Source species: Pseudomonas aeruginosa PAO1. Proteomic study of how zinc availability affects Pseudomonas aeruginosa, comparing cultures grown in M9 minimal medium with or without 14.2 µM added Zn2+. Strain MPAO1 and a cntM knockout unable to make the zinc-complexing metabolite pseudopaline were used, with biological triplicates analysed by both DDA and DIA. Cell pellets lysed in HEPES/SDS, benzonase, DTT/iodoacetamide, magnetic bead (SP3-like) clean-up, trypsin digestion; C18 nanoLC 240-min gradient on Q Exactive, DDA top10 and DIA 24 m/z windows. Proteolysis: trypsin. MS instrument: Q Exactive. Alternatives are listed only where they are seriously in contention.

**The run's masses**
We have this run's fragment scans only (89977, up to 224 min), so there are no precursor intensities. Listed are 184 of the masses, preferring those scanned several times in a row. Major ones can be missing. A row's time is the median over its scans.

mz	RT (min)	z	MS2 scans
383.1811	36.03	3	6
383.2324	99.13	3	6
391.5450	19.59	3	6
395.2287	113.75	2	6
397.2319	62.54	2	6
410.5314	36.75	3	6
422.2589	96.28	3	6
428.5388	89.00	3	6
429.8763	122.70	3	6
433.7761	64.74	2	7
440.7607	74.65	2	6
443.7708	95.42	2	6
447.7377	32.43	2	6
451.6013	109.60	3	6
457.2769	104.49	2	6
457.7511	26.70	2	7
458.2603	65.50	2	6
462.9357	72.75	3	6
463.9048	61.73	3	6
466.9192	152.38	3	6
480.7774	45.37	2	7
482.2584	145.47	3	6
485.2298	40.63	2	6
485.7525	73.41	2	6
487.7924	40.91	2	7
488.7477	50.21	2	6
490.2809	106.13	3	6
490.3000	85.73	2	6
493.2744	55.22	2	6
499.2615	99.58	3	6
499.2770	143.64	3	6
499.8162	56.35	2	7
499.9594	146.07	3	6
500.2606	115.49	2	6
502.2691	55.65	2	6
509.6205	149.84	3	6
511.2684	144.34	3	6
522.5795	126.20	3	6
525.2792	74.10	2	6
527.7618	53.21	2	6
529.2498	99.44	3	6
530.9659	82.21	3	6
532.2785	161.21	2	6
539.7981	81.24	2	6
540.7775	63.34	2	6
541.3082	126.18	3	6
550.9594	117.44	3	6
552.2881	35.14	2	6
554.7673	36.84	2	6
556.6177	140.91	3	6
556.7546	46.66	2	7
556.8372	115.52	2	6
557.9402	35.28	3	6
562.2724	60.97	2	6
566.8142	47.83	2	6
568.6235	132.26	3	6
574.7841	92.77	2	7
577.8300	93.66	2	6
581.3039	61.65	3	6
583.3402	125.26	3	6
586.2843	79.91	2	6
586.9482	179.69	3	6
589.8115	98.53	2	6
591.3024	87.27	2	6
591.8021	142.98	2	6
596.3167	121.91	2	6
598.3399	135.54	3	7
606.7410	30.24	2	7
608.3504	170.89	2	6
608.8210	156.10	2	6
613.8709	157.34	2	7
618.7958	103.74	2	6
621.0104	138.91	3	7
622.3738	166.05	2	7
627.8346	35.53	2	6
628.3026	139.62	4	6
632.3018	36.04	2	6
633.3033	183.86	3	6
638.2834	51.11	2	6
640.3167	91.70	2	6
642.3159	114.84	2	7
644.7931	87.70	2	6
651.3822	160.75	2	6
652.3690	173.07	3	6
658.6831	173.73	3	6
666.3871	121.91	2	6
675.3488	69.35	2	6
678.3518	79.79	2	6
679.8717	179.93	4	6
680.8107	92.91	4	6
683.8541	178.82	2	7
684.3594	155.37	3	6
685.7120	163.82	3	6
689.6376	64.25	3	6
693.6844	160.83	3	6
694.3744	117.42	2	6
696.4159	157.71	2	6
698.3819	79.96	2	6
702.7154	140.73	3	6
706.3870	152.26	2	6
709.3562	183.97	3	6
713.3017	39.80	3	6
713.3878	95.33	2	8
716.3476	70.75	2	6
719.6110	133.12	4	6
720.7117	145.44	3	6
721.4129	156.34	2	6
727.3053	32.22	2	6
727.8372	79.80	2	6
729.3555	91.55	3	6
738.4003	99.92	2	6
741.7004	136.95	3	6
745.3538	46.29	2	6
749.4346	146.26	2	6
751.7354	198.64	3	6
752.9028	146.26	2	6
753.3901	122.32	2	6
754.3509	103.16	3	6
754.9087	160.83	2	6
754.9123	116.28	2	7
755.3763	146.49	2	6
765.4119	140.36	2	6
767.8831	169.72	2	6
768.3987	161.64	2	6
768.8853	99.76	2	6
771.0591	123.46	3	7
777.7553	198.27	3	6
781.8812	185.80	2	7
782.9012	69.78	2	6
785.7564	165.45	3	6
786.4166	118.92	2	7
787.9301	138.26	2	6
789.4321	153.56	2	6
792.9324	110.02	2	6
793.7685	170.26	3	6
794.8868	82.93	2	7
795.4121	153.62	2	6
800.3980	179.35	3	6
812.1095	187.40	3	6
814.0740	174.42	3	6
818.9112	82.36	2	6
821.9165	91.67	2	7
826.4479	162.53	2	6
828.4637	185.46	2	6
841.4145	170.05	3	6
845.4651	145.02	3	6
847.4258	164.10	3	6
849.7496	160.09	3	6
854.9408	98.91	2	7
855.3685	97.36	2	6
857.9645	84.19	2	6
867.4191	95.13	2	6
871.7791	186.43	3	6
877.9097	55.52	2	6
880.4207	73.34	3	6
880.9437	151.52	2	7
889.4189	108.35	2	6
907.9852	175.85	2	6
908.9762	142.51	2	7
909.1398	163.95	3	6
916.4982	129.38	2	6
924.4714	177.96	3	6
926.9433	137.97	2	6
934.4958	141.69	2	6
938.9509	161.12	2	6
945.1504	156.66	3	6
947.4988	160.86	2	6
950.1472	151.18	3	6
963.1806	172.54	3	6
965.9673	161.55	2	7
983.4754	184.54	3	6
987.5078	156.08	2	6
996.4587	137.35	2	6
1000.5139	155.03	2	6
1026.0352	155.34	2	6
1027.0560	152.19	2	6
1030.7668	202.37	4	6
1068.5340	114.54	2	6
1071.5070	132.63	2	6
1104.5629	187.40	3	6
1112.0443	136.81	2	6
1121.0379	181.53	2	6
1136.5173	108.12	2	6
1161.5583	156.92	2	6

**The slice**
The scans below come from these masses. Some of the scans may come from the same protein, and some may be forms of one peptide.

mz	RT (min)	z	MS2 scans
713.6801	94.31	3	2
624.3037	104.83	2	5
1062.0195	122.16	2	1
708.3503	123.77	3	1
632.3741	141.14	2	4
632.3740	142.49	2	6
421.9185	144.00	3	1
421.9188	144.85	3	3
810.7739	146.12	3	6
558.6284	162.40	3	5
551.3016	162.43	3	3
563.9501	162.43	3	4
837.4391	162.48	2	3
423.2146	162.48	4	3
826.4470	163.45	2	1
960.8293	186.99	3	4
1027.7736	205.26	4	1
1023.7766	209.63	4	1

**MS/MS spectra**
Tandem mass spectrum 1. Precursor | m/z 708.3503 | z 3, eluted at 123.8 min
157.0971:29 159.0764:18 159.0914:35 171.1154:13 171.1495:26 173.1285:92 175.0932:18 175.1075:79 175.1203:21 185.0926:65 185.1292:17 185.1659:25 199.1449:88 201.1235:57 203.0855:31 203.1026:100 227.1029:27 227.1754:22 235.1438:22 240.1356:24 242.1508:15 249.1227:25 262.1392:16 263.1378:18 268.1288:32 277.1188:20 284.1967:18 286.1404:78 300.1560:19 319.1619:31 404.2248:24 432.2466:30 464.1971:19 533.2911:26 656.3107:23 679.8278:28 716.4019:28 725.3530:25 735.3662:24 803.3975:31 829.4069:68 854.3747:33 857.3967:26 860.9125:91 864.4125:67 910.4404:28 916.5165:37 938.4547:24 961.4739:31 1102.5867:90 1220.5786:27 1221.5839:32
Peptide call: TTTVYVTHDQIEAMTLGDK
Confidence: near certain, 99%
Runners-up: none close
Peak labels: 262.14 (y2); 319.16 (y3); 432.25 (y4); 533.29 (y5); 735.37 (y7); 864.41 (y8); 1220.58 (y11); 860.91 (y15++); 910.44 (y16++); 203.10 (b2); 185.09 (b2-H2O); 286.14 (b3-H2O); 175.11 (a2); 1221.58 (y11 isotope)

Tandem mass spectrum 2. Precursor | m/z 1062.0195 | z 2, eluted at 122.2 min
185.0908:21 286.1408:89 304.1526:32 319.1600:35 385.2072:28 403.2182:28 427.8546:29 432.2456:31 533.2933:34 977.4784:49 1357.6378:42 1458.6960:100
Same neutral mass as scan 1, in a different charge state, but 2 min earlier. The peaks in common include scan 1's y3, y4 and y5.
Peptide call: TTTVYVTHDQIEAMTLGDK
Confidence: very likely, 90%
Runners-up: none close
Peak labels: 319.16 (y3); 432.25 (y4); 533.29 (y5); 977.48 (y9); 1357.64 (y12); 1458.70 (y13); 304.15 (b3); 403.22 (b4); 185.09 (b2-H2O); 286.14 (b3-H2O); 385.21 (b4-H2O)

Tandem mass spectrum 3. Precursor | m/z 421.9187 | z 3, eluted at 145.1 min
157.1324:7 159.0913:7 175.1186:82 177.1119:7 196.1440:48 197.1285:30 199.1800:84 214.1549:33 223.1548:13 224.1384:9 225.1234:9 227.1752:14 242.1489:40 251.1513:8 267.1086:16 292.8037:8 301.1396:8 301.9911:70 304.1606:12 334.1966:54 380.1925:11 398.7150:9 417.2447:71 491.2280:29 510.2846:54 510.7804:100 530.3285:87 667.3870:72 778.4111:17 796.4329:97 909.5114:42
Peptide call: LLQIEHLLER
Confidence: near certain, 99%
Runners-up: none close
Peak labels: 175.12 (y1); 304.16 (y2); 417.24 (y3); 530.33 (y4); 667.39 (y5); 334.20 (y5++); 796.43 (y6); 398.72 (y6++); 909.51 (y7); 227.18 (b2); 778.41 (y6-H2O); 510.28 (y8-H2O++); 510.78 (y8-NH3++); 199.18 (a2); 214.15 (int LQ-CO); 223.15 (int HL-CO); 242.15 (int LQ); 251.15 (int HL); 267.11 (int EH); 380.19 (int IEH)

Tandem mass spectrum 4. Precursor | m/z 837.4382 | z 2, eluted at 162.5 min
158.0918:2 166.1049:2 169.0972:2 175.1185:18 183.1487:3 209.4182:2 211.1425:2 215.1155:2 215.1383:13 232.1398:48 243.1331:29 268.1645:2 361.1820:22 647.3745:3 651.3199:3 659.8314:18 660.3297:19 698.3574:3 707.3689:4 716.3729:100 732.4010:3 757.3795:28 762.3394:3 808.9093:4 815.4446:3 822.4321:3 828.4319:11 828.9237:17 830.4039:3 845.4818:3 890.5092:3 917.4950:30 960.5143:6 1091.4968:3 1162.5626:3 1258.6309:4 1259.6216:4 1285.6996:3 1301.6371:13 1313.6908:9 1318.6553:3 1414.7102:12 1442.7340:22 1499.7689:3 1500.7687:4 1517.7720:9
Peptide call: IELPLSLEPGLEEGR with a sodium ion in place of a proton (+21.982 Da); the site is not settled
Confidence: very likely, 90%
Runners-up: none close
Peak labels: 175.12 (y1); 232.14 (y2); 361.18 (y3); 660.33 (y6); 757.38 (y7); 1318.66 (y12); 659.83 (y12++); 716.37 (y13++); 243.13 (b2); 917.50 (b8); 1313.69 (b12); 1442.73 (b13); 158.09 (y1-NH3); 215.12 (y2-NH3); 1091.50 (y10-NH3); 1301.64 (y12-NH3); 651.32 (y12-NH3++); 1414.71 (y13-NH3); 707.37 (y13-H2O++); 215.14 (a2); 1285.70 (a12); 828.43 (parent-H2O++); 828.92 (parent-NH3++); 183.15 (int LP-CO); 211.14 (int LP); 268.16 (int PGL)

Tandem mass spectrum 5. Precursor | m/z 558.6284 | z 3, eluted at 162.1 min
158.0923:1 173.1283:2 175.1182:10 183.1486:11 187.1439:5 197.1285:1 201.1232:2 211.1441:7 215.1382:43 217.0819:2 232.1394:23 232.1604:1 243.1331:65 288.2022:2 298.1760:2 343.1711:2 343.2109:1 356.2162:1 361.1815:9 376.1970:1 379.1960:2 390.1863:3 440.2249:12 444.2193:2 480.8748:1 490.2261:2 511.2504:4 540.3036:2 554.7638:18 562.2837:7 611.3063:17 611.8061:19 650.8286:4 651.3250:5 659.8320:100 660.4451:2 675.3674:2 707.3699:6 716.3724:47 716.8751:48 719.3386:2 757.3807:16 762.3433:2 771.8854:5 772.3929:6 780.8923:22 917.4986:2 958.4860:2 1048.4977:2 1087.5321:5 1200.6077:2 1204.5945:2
Same neutral mass as scan 4, at another charge and at about the same time. The peaks in common include that scan's b2, b8, y1, y2, y3, y7, y12++ and y13++.
Peptide call: IELPLSLEPGLEEGR with a sodium ion in place of a proton (+21.982 Da) (unlocalised)
Confidence: very likely, 90%
Runners-up: none close
Peak labels: 175.12 (y1); 232.14 (y2); 361.18 (y3); 490.23 (y4); 757.38 (y7); 379.20 (y7++); 511.25 (y9++); 554.76 (y10++); 611.31 (y11++); 659.83 (y12++); 440.22 (y12+++); 716.37 (y13++); 780.89 (y14++); 243.13 (b2); 356.22 (b3); 917.50 (b8); 158.09 (y1-NH3); 343.17 (y3-H2O); 650.83 (y12-H2O++); 651.33 (y12-NH3++); 707.37 (y13-H2O++); 771.89 (y14-H2O++); 215.14 (a2); 173.13 (int LS-CO); 183.15 (int LP-CO); 201.12 (int LS); 211.14 (int LP); 298.18 (int PLS); 562.28 (int PLSLE(na)); 611.81 (y11++ isotope); 716.88 (y13++ isotope); 772.39 (y14-H2O++ isotope)

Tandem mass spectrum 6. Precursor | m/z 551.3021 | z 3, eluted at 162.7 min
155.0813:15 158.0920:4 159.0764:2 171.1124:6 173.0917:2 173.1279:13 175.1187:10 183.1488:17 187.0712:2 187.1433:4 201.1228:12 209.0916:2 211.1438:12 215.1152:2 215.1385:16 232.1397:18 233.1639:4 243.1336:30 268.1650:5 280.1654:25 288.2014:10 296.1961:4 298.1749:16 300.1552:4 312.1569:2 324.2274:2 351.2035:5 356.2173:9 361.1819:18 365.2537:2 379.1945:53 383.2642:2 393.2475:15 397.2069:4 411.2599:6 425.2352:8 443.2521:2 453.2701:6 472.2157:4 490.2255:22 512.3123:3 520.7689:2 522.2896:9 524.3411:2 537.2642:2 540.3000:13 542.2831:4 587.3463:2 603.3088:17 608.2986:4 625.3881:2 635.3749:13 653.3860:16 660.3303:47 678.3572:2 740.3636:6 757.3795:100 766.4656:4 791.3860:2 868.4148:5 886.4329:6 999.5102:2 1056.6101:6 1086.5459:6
Compared with scan 4, the neutral mass is about 21.98 Da lighter. The peaks in common include that scan's b2, y1, y2, y3, y6 and y7.
Peptide call: IELPLSLEPGLEEGR
Confidence: near certain, 99%
Runners-up: none close
Peak labels: 175.12 (y1); 232.14 (y2); 361.18 (y3); 490.23 (y4); 603.31 (y5); 660.33 (y6); 757.38 (y7); 379.19 (y7++); 886.43 (y8); 999.51 (y9); 1086.55 (y10); 243.13 (b2); 356.22 (b3); 453.27 (b4); 653.39 (b6); 766.47 (b7); 158.09 (y1-NH3); 215.12 (y2-NH3); 472.22 (y4-H2O); 740.36 (y7-NH3); 868.41 (y8-H2O); 635.37 (b6-H2O); 215.14 (a2); 625.39 (a6); 155.08 (int PG); 159.08 (int EG-CO); 171.11 (int GL); 173.13 (int LS-CO); 183.15 (int LP-CO); 187.07 (int EG); 201.12 (int LS); 211.14 (int LP); 268.17 (int PGL); 280.17 (int PLS-H2O); 298.17 (int PLS); 300.16 (int GLE); 324.23 (int LPL); 397.21 (int LEPG); 411.26 (int LPLS); 443.25 (int LSLE); 540.30 (int PLSLE)

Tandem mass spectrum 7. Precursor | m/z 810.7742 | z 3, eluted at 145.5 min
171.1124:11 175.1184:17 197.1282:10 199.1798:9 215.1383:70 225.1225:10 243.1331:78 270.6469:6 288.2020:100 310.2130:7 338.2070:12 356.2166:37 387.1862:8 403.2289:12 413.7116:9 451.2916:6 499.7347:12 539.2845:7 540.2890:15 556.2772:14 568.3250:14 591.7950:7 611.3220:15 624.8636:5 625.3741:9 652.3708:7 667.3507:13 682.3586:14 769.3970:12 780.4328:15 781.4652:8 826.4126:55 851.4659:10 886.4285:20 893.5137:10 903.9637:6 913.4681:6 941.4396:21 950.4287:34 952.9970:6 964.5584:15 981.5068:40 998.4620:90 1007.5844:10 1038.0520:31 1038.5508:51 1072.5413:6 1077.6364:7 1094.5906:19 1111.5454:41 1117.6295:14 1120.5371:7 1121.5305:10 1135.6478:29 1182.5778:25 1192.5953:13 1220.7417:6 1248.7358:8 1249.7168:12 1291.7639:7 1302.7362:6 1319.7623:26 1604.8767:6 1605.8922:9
Peptide call: ELILGVRPEQIALGDGSAAHDLR
Confidence: near certain, 99%
Runners-up: none close
Peak labels: 175.12 (y1); 288.20 (y2); 403.23 (y3); 540.29 (y4); 270.65 (y4++); 611.32 (y5); 682.36 (y6); 769.40 (y7); 826.41 (y8); 413.71 (y8++); 941.44 (y9); 998.46 (y10); 499.73 (y10++); 1111.55 (y11); 556.28 (y11++); 1182.58 (y12); 591.80 (y12++); 953.00 (y18++); 981.51 (y19++); 1038.05 (y20++); 1094.59 (y21++); 243.13 (b2); 356.22 (b3); 1007.58 (b9); 1135.65 (b10); 568.33 (b10++); 1248.74 (b11); 624.86 (b11++); 1319.76 (b12); 225.12 (b2-H2O); 338.21 (b3-H2O); 451.29 (b4-H2O); 1117.63 (b10-H2O); 1302.74 (b12-NH3); 215.14 (a2); 1291.76 (a12); 171.11 (int LG); 539.28 (int PEQIA); 1038.55 (y20++ isotope)

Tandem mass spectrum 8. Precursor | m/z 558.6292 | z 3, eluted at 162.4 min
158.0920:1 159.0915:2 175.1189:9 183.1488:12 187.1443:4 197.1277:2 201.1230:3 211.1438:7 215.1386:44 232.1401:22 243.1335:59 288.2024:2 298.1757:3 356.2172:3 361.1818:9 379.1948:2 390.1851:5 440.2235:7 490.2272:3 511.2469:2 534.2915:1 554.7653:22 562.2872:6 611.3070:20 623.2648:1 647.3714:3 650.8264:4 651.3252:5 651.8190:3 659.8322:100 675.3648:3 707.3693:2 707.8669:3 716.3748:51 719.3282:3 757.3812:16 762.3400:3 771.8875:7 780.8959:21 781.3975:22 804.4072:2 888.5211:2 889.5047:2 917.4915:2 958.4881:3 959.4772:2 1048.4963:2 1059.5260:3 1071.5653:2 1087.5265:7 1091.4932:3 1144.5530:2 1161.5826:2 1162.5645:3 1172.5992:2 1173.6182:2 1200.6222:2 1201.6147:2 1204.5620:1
The same precursor as scan 5 and at about the same time. The peaks in common include scan 5's y7++, y9++, y10++, y11++, y12++, y12+++, y13++ and y14++.
Peptide call: IELPLSLEPGLEEGR with a sodium ion in place of a proton (+21.982 Da) (unlocalised)
Confidence: very likely, 90%
Runners-up: none close
Peak labels: 175.12 (y1); 232.14 (y2); 361.18 (y3); 490.23 (y4); 757.38 (y7); 379.19 (y7++); 511.25 (y9++); 554.77 (y10++); 611.31 (y11++); 659.83 (y12++); 440.22 (y12+++); 716.37 (y13++); 780.90 (y14++); 243.13 (b2); 356.22 (b3); 917.49 (b8); 1071.57 (b10); 158.09 (y1-NH3); 1091.49 (y10-NH3); 650.83 (y12-H2O++); 651.33 (y12-NH3++); 707.37 (y13-H2O++); 707.87 (y13-NH3++); 771.89 (y14-H2O++); 215.14 (a2); 889.50 (a8); 183.15 (int LP-CO); 201.12 (int LS); 211.14 (int LP); 298.18 (int PLS); 562.29 (int PLSLE(na)); 781.40 (y14++ isotope)

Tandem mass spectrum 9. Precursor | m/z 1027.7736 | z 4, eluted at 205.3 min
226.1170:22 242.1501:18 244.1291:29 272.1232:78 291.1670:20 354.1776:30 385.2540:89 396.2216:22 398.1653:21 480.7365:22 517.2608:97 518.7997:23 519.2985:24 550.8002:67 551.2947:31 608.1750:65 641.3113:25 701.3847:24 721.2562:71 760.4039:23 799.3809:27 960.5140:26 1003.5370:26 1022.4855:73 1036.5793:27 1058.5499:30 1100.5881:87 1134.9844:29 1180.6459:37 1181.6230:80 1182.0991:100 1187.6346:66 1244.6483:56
Peptide call: DGVIQQFGTPQQIYNDPANLFVASFIGSPPM(ox)NFIPLR
Confidence: toss-up, 60%
Runners-up: none close
Peak labels: 385.25 (y3); 1003.54 (y8); 1100.59 (y9); 550.80 (y9++); 1187.63 (y10); 1244.65 (y11); 272.12 (b3); 518.80 (y9-CH4SO++); 1180.65 (y11-CH4SO); 244.13 (a3); 354.18 (int PQQ); 396.22 (int PANL); 398.17 (int NDPA); 519.30 (y9-CH4SO++ isotope)

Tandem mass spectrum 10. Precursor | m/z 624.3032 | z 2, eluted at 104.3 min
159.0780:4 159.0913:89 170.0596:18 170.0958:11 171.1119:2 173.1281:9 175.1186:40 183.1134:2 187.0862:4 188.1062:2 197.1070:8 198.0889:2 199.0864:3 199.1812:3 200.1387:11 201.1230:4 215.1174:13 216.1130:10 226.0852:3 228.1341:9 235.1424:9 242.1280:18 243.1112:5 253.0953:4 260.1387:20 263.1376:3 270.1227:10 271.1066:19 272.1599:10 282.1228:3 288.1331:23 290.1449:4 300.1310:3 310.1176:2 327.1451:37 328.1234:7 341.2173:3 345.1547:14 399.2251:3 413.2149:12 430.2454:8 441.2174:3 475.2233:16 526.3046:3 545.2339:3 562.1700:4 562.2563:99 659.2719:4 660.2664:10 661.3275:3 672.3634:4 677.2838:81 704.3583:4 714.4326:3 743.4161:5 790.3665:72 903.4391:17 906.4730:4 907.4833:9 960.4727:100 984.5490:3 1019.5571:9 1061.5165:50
Peptide call: WTGLLDSGQDR
Confidence: near certain, 99%
Runners-up: none close
Peak labels: 175.12 (y1); 290.14 (y2); 475.22 (y4); 562.26 (y5); 677.28 (y6); 790.37 (y7); 960.47 (y9); 1061.52 (y10); 288.13 (b2); 345.15 (b3); 545.23 (y5-NH3); 659.27 (y6-H2O); 270.12 (b2-H2O); 327.15 (b3-H2O); 260.14 (a2); 171.11 (int GL); 272.16 (int TGL); 399.23 (int GLLD); 159.09 (imm(W))

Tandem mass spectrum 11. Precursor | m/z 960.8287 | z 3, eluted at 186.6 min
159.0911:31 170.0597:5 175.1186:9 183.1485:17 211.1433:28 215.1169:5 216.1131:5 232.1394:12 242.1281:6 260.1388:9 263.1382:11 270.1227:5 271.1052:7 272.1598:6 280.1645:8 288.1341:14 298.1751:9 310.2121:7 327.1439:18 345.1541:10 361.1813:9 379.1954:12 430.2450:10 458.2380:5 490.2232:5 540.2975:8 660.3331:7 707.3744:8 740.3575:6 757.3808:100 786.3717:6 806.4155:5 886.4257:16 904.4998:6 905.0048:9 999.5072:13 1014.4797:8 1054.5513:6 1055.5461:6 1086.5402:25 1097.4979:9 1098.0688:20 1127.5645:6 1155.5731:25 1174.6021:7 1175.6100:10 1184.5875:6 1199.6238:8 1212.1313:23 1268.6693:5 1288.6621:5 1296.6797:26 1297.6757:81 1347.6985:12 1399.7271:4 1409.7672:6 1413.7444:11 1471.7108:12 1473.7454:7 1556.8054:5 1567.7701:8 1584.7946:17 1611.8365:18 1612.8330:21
Compared with scan 6, this peptide measures about 1228.58 Da heavier. The peaks in common include that scan's y3, y4, y6, y7, y7++, y8, y9 and y10. Shifted by that mass: that scan's b2 to 1471.71 (b13 here), b3 to 1584.79 (b14 here).
Peptide call: WTGLLDSGQDRIELPLSLEPGLEEGR
Confidence: near certain, 99%
Runners-up: none close
Peak labels: 175.12 (y1); 232.14 (y2); 361.18 (y3); 490.22 (y4); 660.33 (y6); 757.38 (y7); 379.20 (y7++); 886.43 (y8); 999.51 (y9); 1086.54 (y10); 1199.62 (y11); 1296.68 (y12); 1409.77 (y13); 904.50 (y16++); 1054.55 (y19++); 1098.07 (y20++); 1155.57 (y21++); 1212.13 (y22++); 1268.67 (y23++); 1347.70 (y25++); 288.13 (b2); 345.15 (b3); 458.24 (b4); 1471.71 (b13); 1584.79 (b14); 215.12 (y2-NH3); 740.36 (y7-NH3); 1288.66 (y24-NH3++); 270.12 (b2-H2O); 327.14 (b3-H2O); 1567.77 (b14-NH3); 260.14 (a2); 430.25 (a4); 1556.81 (a14); 183.15 (int LP-CO); 211.14 (int LP); 272.16 (int TGL); 280.16 (int PLS-H2O); 298.18 (int PLS); 540.30 (int PLSLE); 159.09 (imm(W)); 905.00 (y16++ isotope)

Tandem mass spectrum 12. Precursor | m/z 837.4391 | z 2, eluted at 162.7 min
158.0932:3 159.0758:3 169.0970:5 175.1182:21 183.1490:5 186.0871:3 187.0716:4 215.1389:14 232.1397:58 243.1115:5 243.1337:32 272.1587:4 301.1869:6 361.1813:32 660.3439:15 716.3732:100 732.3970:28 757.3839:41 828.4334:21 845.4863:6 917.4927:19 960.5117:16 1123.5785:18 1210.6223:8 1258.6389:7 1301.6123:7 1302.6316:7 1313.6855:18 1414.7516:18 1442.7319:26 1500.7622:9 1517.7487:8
Peptide call: IELPLSLEPGLEEGR with a sodium ion in place of a proton (+21.982 Da); the site is not settled
Confidence: toss-up, 40%
Runners-up: none close
Peak labels: 175.12 (y1); 232.14 (y2); 361.18 (y3); 757.38 (y7); 716.37 (y13++); 243.13 (b2); 917.49 (b8); 1313.69 (b12); 1442.73 (b13); 158.09 (y1-NH3); 215.14 (a2); 828.43 (parent-H2O++); 159.08 (int EG-CO); 187.07 (int EG)

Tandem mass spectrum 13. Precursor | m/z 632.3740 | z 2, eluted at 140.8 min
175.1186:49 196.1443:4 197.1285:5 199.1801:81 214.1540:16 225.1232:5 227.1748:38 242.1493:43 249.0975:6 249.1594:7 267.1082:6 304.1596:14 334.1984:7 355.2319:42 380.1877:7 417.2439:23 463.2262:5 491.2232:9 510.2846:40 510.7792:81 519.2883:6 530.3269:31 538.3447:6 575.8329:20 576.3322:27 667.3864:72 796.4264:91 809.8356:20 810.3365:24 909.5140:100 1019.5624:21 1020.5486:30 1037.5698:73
The same neutral mass as scan 3, at another charge, but 4 min earlier. Recurring here: that scan's y1, y2, y3, y4, y5, y5++, y6 and y7.
Peptide call: LLQIEHLLER
Confidence: near certain, 99%
Runners-up: none close
Peak labels: 175.12 (y1); 304.16 (y2); 417.24 (y3); 530.33 (y4); 667.39 (y5); 334.20 (y5++); 796.43 (y6); 909.51 (y7); 1037.57 (y8); 519.29 (y8++); 575.83 (y9++); 227.17 (b2); 355.23 (b3); 1019.56 (y8-H2O); 1020.55 (y8-NH3); 510.28 (y8-H2O++); 510.78 (y8-NH3++); 199.18 (a2); 214.15 (int LQ-CO); 242.15 (int LQ); 249.10 (int EH-H2O); 267.11 (int EH); 576.33 (y9++ isotope)

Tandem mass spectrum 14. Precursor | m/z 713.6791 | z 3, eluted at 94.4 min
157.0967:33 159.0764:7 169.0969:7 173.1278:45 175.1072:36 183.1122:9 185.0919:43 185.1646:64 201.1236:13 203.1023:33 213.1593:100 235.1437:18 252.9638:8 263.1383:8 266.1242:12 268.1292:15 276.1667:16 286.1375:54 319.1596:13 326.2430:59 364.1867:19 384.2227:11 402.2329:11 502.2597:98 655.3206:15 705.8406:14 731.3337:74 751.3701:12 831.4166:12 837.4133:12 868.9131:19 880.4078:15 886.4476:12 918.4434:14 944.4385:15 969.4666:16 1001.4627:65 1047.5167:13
Compared with scan 1, the neutral mass is about 15.99 Da heavier. Shared peaks include that scan's b2 and y3. Moved by the same mass, divided by the ion's charge: scan 1's y7 to 751.37, y8 to 880.41, y15++ to 868.91, y16++ to 918.44.
Peptide call: TTTVYVTHDQIEAM(ox)TLGDK
Confidence: very likely, 90%
Runners-up: none close
Peak labels: 319.16 (y3); 751.37 (y7); 880.41 (y8); 868.91 (y15++); 918.44 (y16++); 203.10 (b2); 886.45 (y16-CH4SO++); 185.09 (b2-H2O); 286.14 (b3-H2O); 175.11 (a2); 364.19 (int TVY)
Probably mixed in: VILVGNVGGDPETR, 2+, precursor 713.39. Ions: 213.16 (b2); 276.17 (y2); 326.24 (b3); 502.26 (y4); 731.33 (y7); 944.44 (y9); 1001.46 (y10)

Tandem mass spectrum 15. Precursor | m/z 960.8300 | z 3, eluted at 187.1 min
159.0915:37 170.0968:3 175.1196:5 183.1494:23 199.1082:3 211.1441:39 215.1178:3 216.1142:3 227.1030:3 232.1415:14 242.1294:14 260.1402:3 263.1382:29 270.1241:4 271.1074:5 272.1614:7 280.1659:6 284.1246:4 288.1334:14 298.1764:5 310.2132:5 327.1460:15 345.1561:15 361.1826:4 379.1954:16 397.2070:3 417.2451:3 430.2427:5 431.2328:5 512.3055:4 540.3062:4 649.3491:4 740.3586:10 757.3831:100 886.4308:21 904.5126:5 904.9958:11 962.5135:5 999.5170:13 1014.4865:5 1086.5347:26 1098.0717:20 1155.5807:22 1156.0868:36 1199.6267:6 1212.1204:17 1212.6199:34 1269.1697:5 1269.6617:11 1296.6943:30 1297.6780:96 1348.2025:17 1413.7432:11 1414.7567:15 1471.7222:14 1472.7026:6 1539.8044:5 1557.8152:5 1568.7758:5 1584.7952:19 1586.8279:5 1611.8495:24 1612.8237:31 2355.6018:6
The same precursor as scan 11. Recurring here: that scan's y9, y10, y11, y12, y16++, y20++, y21++ and y22++.
Peptide call: WTGLLDSGQDRIELPLSLEPGLEEGR
Confidence: near certain, 99%
Runners-up: none close
Peak labels: 175.12 (y1); 232.14 (y2); 361.18 (y3); 757.38 (y7); 379.20 (y7++); 886.43 (y8); 999.52 (y9); 1086.53 (y10); 1199.63 (y11); 1296.69 (y12); 904.51 (y16++); 1098.07 (y20++); 1155.58 (y21++); 1212.12 (y22++); 288.13 (b2); 345.16 (b3); 1471.72 (b13); 1584.80 (b14); 215.12 (y2-NH3); 740.36 (y7-NH3); 270.12 (b2-H2O); 327.15 (b3-H2O); 260.14 (a2); 183.15 (int LP-CO); 199.11 (int EP-CO); 211.14 (int LP); 227.10 (int EP); 272.16 (int TGL); 280.17 (int PLS-H2O); 284.12 (int EPG); 298.18 (int PLS); 397.21 (int LEPG); 540.31 (int PLSLE); 159.09 (imm(W)); 1156.09 (y21++ isotope); 1212.62 (y22++ isotope)

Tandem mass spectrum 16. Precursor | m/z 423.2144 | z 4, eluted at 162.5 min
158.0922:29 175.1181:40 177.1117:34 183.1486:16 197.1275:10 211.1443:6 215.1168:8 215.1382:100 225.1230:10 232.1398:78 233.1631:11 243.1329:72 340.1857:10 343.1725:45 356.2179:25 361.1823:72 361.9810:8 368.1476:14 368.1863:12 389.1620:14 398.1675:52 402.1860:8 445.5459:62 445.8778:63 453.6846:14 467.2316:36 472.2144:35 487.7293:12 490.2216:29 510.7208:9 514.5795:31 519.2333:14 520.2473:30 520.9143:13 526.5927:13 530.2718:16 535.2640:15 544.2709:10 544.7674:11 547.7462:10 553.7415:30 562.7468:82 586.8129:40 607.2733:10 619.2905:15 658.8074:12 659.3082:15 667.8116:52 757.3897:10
Compared with scan 6, the neutral mass is about 37.94 Da heavier. Shared peaks include that scan's b2, b3, y1, y2, y3, y4 and y7.
Peptide call: IELPLSLEPGLEEGR and a calcium ion in place of two protons (+37.947 Da), position not fixed by the fragments
Confidence: very likely, 90%
Runners-up: none close
Peak labels: 175.12 (y1); 232.14 (y2); 361.18 (y3); 490.22 (y4); 757.39 (y7); 519.23 (y9++); 562.75 (y10++); 619.29 (y11++); 667.81 (y12++); 243.13 (b2); 356.22 (b3); 158.09 (y1-NH3); 215.12 (y2-NH3); 343.17 (y3-H2O); 472.21 (y4-H2O); 453.68 (y8-H2O++); 510.72 (y9-NH3++); 553.74 (y10-H2O++); 658.81 (y12-H2O++); 659.31 (y12-NH3++); 225.12 (b2-H2O); 215.14 (a2); 183.15 (int LP-CO); 211.14 (int LP); 340.19 (int ELP)

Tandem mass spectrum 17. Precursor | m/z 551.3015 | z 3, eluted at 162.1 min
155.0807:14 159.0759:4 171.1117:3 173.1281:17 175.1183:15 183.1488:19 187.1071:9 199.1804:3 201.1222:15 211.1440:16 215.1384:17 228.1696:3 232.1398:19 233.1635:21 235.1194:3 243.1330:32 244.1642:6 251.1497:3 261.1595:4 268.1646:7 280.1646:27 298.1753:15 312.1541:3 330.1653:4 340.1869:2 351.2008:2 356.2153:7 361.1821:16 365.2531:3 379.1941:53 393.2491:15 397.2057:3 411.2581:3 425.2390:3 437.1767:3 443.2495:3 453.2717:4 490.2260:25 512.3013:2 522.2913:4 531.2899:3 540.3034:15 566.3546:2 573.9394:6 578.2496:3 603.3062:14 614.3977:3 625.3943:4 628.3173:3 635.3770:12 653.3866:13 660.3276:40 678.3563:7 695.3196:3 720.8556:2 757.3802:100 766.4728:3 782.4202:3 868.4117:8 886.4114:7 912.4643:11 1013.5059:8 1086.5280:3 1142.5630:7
The same precursor as scan 6. The peaks in common include that scan's y2, y3, y4, y5, y6, y7, y7++ and y10.
Peptide call: IELPLSLEPGLEEGR
Confidence: near certain, 99%
Runners-up: none close
Peak labels: 175.12 (y1); 232.14 (y2); 361.18 (y3); 490.23 (y4); 603.31 (y5); 660.33 (y6); 757.38 (y7); 379.19 (y7++); 886.41 (y8); 1086.53 (y10); 243.13 (b2); 356.22 (b3); 453.27 (b4); 566.35 (b5); 653.39 (b6); 766.47 (b7); 868.41 (y8-H2O); 635.38 (b6-H2O); 215.14 (a2); 155.08 (int PG); 171.11 (int GL); 173.13 (int LS-CO); 183.15 (int LP-CO); 201.12 (int LS); 211.14 (int LP); 268.16 (int PGL); 280.16 (int PLS-H2O); 298.18 (int PLS); 312.15 (int SLE-H2O); 330.17 (int SLE); 340.19 (int ELP); 397.21 (int LEPG); 411.26 (int LPLS); 443.25 (int LSLE); 540.30 (int PLSLE)
Probably mixed in: IFILPDDHLETPHFEVQR, 4+, precursor 552.29. Ions: 261.16 (b2); 531.29 (y4); 678.36 (y5); 912.46 (y7); 1013.51 (y8)

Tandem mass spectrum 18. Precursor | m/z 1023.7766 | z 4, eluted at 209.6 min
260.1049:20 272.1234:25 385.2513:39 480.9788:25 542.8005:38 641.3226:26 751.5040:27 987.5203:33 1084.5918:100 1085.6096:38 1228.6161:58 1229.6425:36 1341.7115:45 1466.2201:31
Peptide call: DGVIQQFGTPQQIYNDPANLFVASFIGSPPMNFIPLR
Confidence: toss-up, 60%
Runners-up: none close
Peak labels: 385.25 (y3); 1084.59 (y9); 542.80 (y9++); 272.12 (b3); 641.32 (b6)

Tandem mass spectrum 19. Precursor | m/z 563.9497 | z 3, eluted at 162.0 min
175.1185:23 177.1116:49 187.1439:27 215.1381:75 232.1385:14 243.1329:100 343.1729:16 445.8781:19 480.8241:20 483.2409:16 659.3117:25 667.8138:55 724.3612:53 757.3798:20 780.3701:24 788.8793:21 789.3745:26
Peptide call: IELPLSLEPGLEEGR with a calcium ion in place of two protons (+37.947 Da) (unlocalised)
Confidence: toss-up, 40%
Runners-up: none close
Peak labels: 175.12 (y1); 232.14 (y2); 757.38 (y7); 667.81 (y12++); 724.36 (y13++); 483.24 (y13+++); 788.88 (y14++); 243.13 (b2); 343.17 (y3-H2O); 780.37 (y14-NH3++); 215.14 (a2); 789.37 (y14++ isotope)

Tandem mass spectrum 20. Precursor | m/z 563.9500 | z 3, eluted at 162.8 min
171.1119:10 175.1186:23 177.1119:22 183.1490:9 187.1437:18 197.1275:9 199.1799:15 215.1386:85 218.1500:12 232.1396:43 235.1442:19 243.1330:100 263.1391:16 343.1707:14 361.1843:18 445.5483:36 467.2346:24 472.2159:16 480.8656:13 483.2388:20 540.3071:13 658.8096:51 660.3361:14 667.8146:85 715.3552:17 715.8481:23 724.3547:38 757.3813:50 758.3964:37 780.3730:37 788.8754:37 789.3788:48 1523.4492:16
The same neutral mass as scan 16, at another charge and at about the same time. The peaks in common include that scan's b2, y1, y2, y3, y7 and y12++.
Peptide call: IELPLSLEPGLEEGR, carrying a calcium ion in place of two protons (+37.947 Da) at an undetermined site
Confidence: very likely, 90%
Runners-up: none close
Peak labels: 175.12 (y1); 232.14 (y2); 361.18 (y3); 660.34 (y6); 757.38 (y7); 667.81 (y12++); 445.55 (y12+++); 724.35 (y13++); 483.24 (y13+++); 788.88 (y14++); 243.13 (b2); 343.17 (y3-H2O); 472.22 (y4-H2O); 658.81 (y12-H2O++); 715.36 (y13-H2O++); 715.85 (y13-NH3++); 215.14 (a2); 171.11 (int GL); 789.38 (y14++ isotope)

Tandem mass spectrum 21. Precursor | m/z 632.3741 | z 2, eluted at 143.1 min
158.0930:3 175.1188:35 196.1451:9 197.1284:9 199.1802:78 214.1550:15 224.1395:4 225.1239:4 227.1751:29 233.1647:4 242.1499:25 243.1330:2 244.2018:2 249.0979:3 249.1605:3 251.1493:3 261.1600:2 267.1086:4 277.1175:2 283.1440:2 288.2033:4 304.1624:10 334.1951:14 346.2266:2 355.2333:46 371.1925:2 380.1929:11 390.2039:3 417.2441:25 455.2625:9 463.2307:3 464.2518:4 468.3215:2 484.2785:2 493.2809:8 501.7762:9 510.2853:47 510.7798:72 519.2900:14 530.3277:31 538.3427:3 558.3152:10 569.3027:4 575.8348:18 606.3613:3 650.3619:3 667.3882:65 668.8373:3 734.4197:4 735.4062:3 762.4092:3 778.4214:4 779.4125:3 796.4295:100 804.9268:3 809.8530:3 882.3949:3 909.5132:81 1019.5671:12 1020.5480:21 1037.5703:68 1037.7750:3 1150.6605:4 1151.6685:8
Same precursor as scan 13, but 2 min later. The peaks in common include that scan's y4, y5, y5++, y6, y7, y8, y8++ and y9++.
Peptide call: LLQIEHLLER
Confidence: near certain, 99%
Runners-up: none close
Peak labels: 175.12 (y1); 304.16 (y2); 417.24 (y3); 530.33 (y4); 667.39 (y5); 334.20 (y5++); 796.43 (y6); 909.51 (y7); 455.26 (y7++); 1037.57 (y8); 519.29 (y8++); 1150.66 (y9); 575.83 (y9++); 227.18 (b2); 355.23 (b3); 468.32 (b4); 734.42 (b6); 158.09 (y1-NH3); 650.36 (y5-NH3); 778.42 (y6-H2O); 779.41 (y6-NH3); 390.20 (y6-NH3++); 1019.57 (y8-H2O); 1020.55 (y8-NH3); 510.29 (y8-H2O++); 510.78 (y8-NH3++); 199.18 (a2); 214.16 (int LQ-CO); 225.12 (int IE-H2O); 242.15 (int LQ); 243.13 (int IE); 249.10 (int EH-H2O); 251.15 (int HL); 267.11 (int EH); 371.19 (int QIE); 380.19 (int IEH); 484.28 (int LQIE)

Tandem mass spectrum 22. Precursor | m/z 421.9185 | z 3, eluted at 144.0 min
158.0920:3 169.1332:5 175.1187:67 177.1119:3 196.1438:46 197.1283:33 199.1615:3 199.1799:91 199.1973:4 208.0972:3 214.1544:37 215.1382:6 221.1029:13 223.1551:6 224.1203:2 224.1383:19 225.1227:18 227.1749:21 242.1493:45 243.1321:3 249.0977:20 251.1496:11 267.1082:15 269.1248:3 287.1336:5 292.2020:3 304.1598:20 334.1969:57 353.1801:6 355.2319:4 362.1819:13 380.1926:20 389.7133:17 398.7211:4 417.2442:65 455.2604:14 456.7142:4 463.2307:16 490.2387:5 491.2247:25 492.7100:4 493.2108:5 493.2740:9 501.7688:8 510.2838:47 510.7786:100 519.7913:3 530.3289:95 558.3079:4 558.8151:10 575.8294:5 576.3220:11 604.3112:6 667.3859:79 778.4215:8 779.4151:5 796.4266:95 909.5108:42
Same neutral mass as scan 21, at another charge. The peaks in common include that scan's y3, y4, y5, y5++, y6, y7, y7++ and y9++.
Peptide call: LLQIEHLLER
Confidence: near certain, 99%
Runners-up: none close
Peak labels: 175.12 (y1); 304.16 (y2); 417.24 (y3); 530.33 (y4); 667.39 (y5); 334.20 (y5++); 796.43 (y6); 398.72 (y6++); 909.51 (y7); 455.26 (y7++); 575.83 (y9++); 227.17 (b2); 355.23 (b3); 158.09 (y1-NH3); 287.13 (y2-NH3); 778.42 (y6-H2O); 389.71 (y6-H2O++); 510.28 (y8-H2O++); 510.78 (y8-NH3++); 199.18 (a2); 214.15 (int LQ-CO); 215.14 (int IE-CO); 223.16 (int HL-CO); 225.12 (int IE-H2O); 242.15 (int LQ); 243.13 (int IE); 249.10 (int EH-H2O); 251.15 (int HL); 267.11 (int EH); 362.18 (int IEH-H2O); 380.19 (int IEH); 493.27 (int IEHL)

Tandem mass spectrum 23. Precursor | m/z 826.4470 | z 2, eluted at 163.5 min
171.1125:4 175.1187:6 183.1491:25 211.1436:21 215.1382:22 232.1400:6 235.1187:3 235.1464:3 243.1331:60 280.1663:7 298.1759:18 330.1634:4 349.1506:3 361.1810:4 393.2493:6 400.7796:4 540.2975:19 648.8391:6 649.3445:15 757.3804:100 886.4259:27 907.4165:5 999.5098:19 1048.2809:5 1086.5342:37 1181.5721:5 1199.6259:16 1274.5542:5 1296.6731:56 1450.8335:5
Same neutral mass as scan 17, in a different charge state. Recurring here: that scan's b2, y1, y2, y3, y7, y8 and y10.
Peptide call: IELPLSLEPGLEEGR
Confidence: near certain, 99%
Runners-up: none close
Peak labels: 175.12 (y1); 232.14 (y2); 361.18 (y3); 757.38 (y7); 886.43 (y8); 999.51 (y9); 1086.53 (y10); 1199.63 (y11); 1296.67 (y12); 648.84 (y12++); 243.13 (b2); 215.14 (a2); 171.11 (int GL); 183.15 (int LP-CO); 211.14 (int LP); 280.17 (int PLS-H2O); 298.18 (int PLS); 330.16 (int SLE); 540.30 (int PLSLE)

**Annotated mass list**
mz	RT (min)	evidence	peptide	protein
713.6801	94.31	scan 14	TTTVYVTHDQIEAM(ox)TLGDK	Probable ATP-binding component of ABC transporter (Q9HZ51)
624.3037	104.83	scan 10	WTGLLDSGQDR	Probable ATP-binding component of ABC transporter (Q9HZ51)
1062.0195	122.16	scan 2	TTTVYVTHDQIEAMTLGDK	Probable ATP-binding component of ABC transporter (Q9HZ51)
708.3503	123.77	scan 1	TTTVYVTHDQIEAMTLGDK	Probable ATP-binding component of ABC transporter (Q9HZ51)
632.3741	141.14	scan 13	LLQIEHLLER	Probable ATP-binding component of ABC transporter (Q9HZ51)
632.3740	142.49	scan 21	LLQIEHLLER	Probable ATP-binding component of ABC transporter (Q9HZ51)
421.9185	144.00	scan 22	LLQIEHLLER	Probable ATP-binding component of ABC transporter (Q9HZ51)
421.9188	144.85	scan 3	LLQIEHLLER	Probable ATP-binding component of ABC transporter (Q9HZ51)
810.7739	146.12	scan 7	ELILGVRPEQIALGDGSAAHDLR	Probable ATP-binding component of ABC transporter (Q9HZ51)
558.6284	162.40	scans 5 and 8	IELPLSLEPGLEEGR + a sodium ion in place of a proton (+21.982 Da) (site open)	Probable ATP-binding component of ABC transporter (Q9HZ51)
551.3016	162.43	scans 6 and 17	IELPLSLEPGLEEGR	Probable ATP-binding component of ABC transporter (Q9HZ51)
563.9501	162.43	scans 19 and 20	IELPLSLEPGLEEGR and a calcium ion in place of two protons (+37.947 Da), position not fixed by the fragments	Probable ATP-binding component of ABC transporter (Q9HZ51)
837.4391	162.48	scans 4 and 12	IELPLSLEPGLEEGR plus a sodium ion in place of a proton (+21.982 Da), site not determined	Probable ATP-binding component of ABC transporter (Q9HZ51)
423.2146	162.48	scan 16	IELPLSLEPGLEEGR and a calcium ion in place of two protons (+37.947 Da), position not fixed by the fragments	Probable ATP-binding component of ABC transporter (Q9HZ51)
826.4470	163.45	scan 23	IELPLSLEPGLEEGR	Probable ATP-binding component of ABC transporter (Q9HZ51)
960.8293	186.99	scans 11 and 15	WTGLLDSGQDRIELPLSLEPGLEEGR	Probable ATP-binding component of ABC transporter (Q9HZ51)
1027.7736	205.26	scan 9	DGVIQQFGTPQQIYNDPANLFVASFIGSPPM(ox)NFIPLR (uncertain)	Probable ATP-binding component of ABC transporter (Q9HZ51), if the peptide is right
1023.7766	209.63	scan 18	DGVIQQFGTPQQIYNDPANLFVASFIGSPPMNFIPLR (uncertain)	Probable ATP-binding component of ABC transporter (Q9HZ51), if the peptide is right

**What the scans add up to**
- Scans 1, 2, 3, 4, 5, 6, 7, 8, 10, 11, 13, 14, 15, 16, 17, 20, 21, 22 and 23: 6 peptides of Probable ATP-binding component of ABC transporter (PA3187, Q9HZ51). These scans cover residues 122-131, 187-205 and 255-303 of its 386 residues. Scans 9, 12, 18 and 19 may belong here too.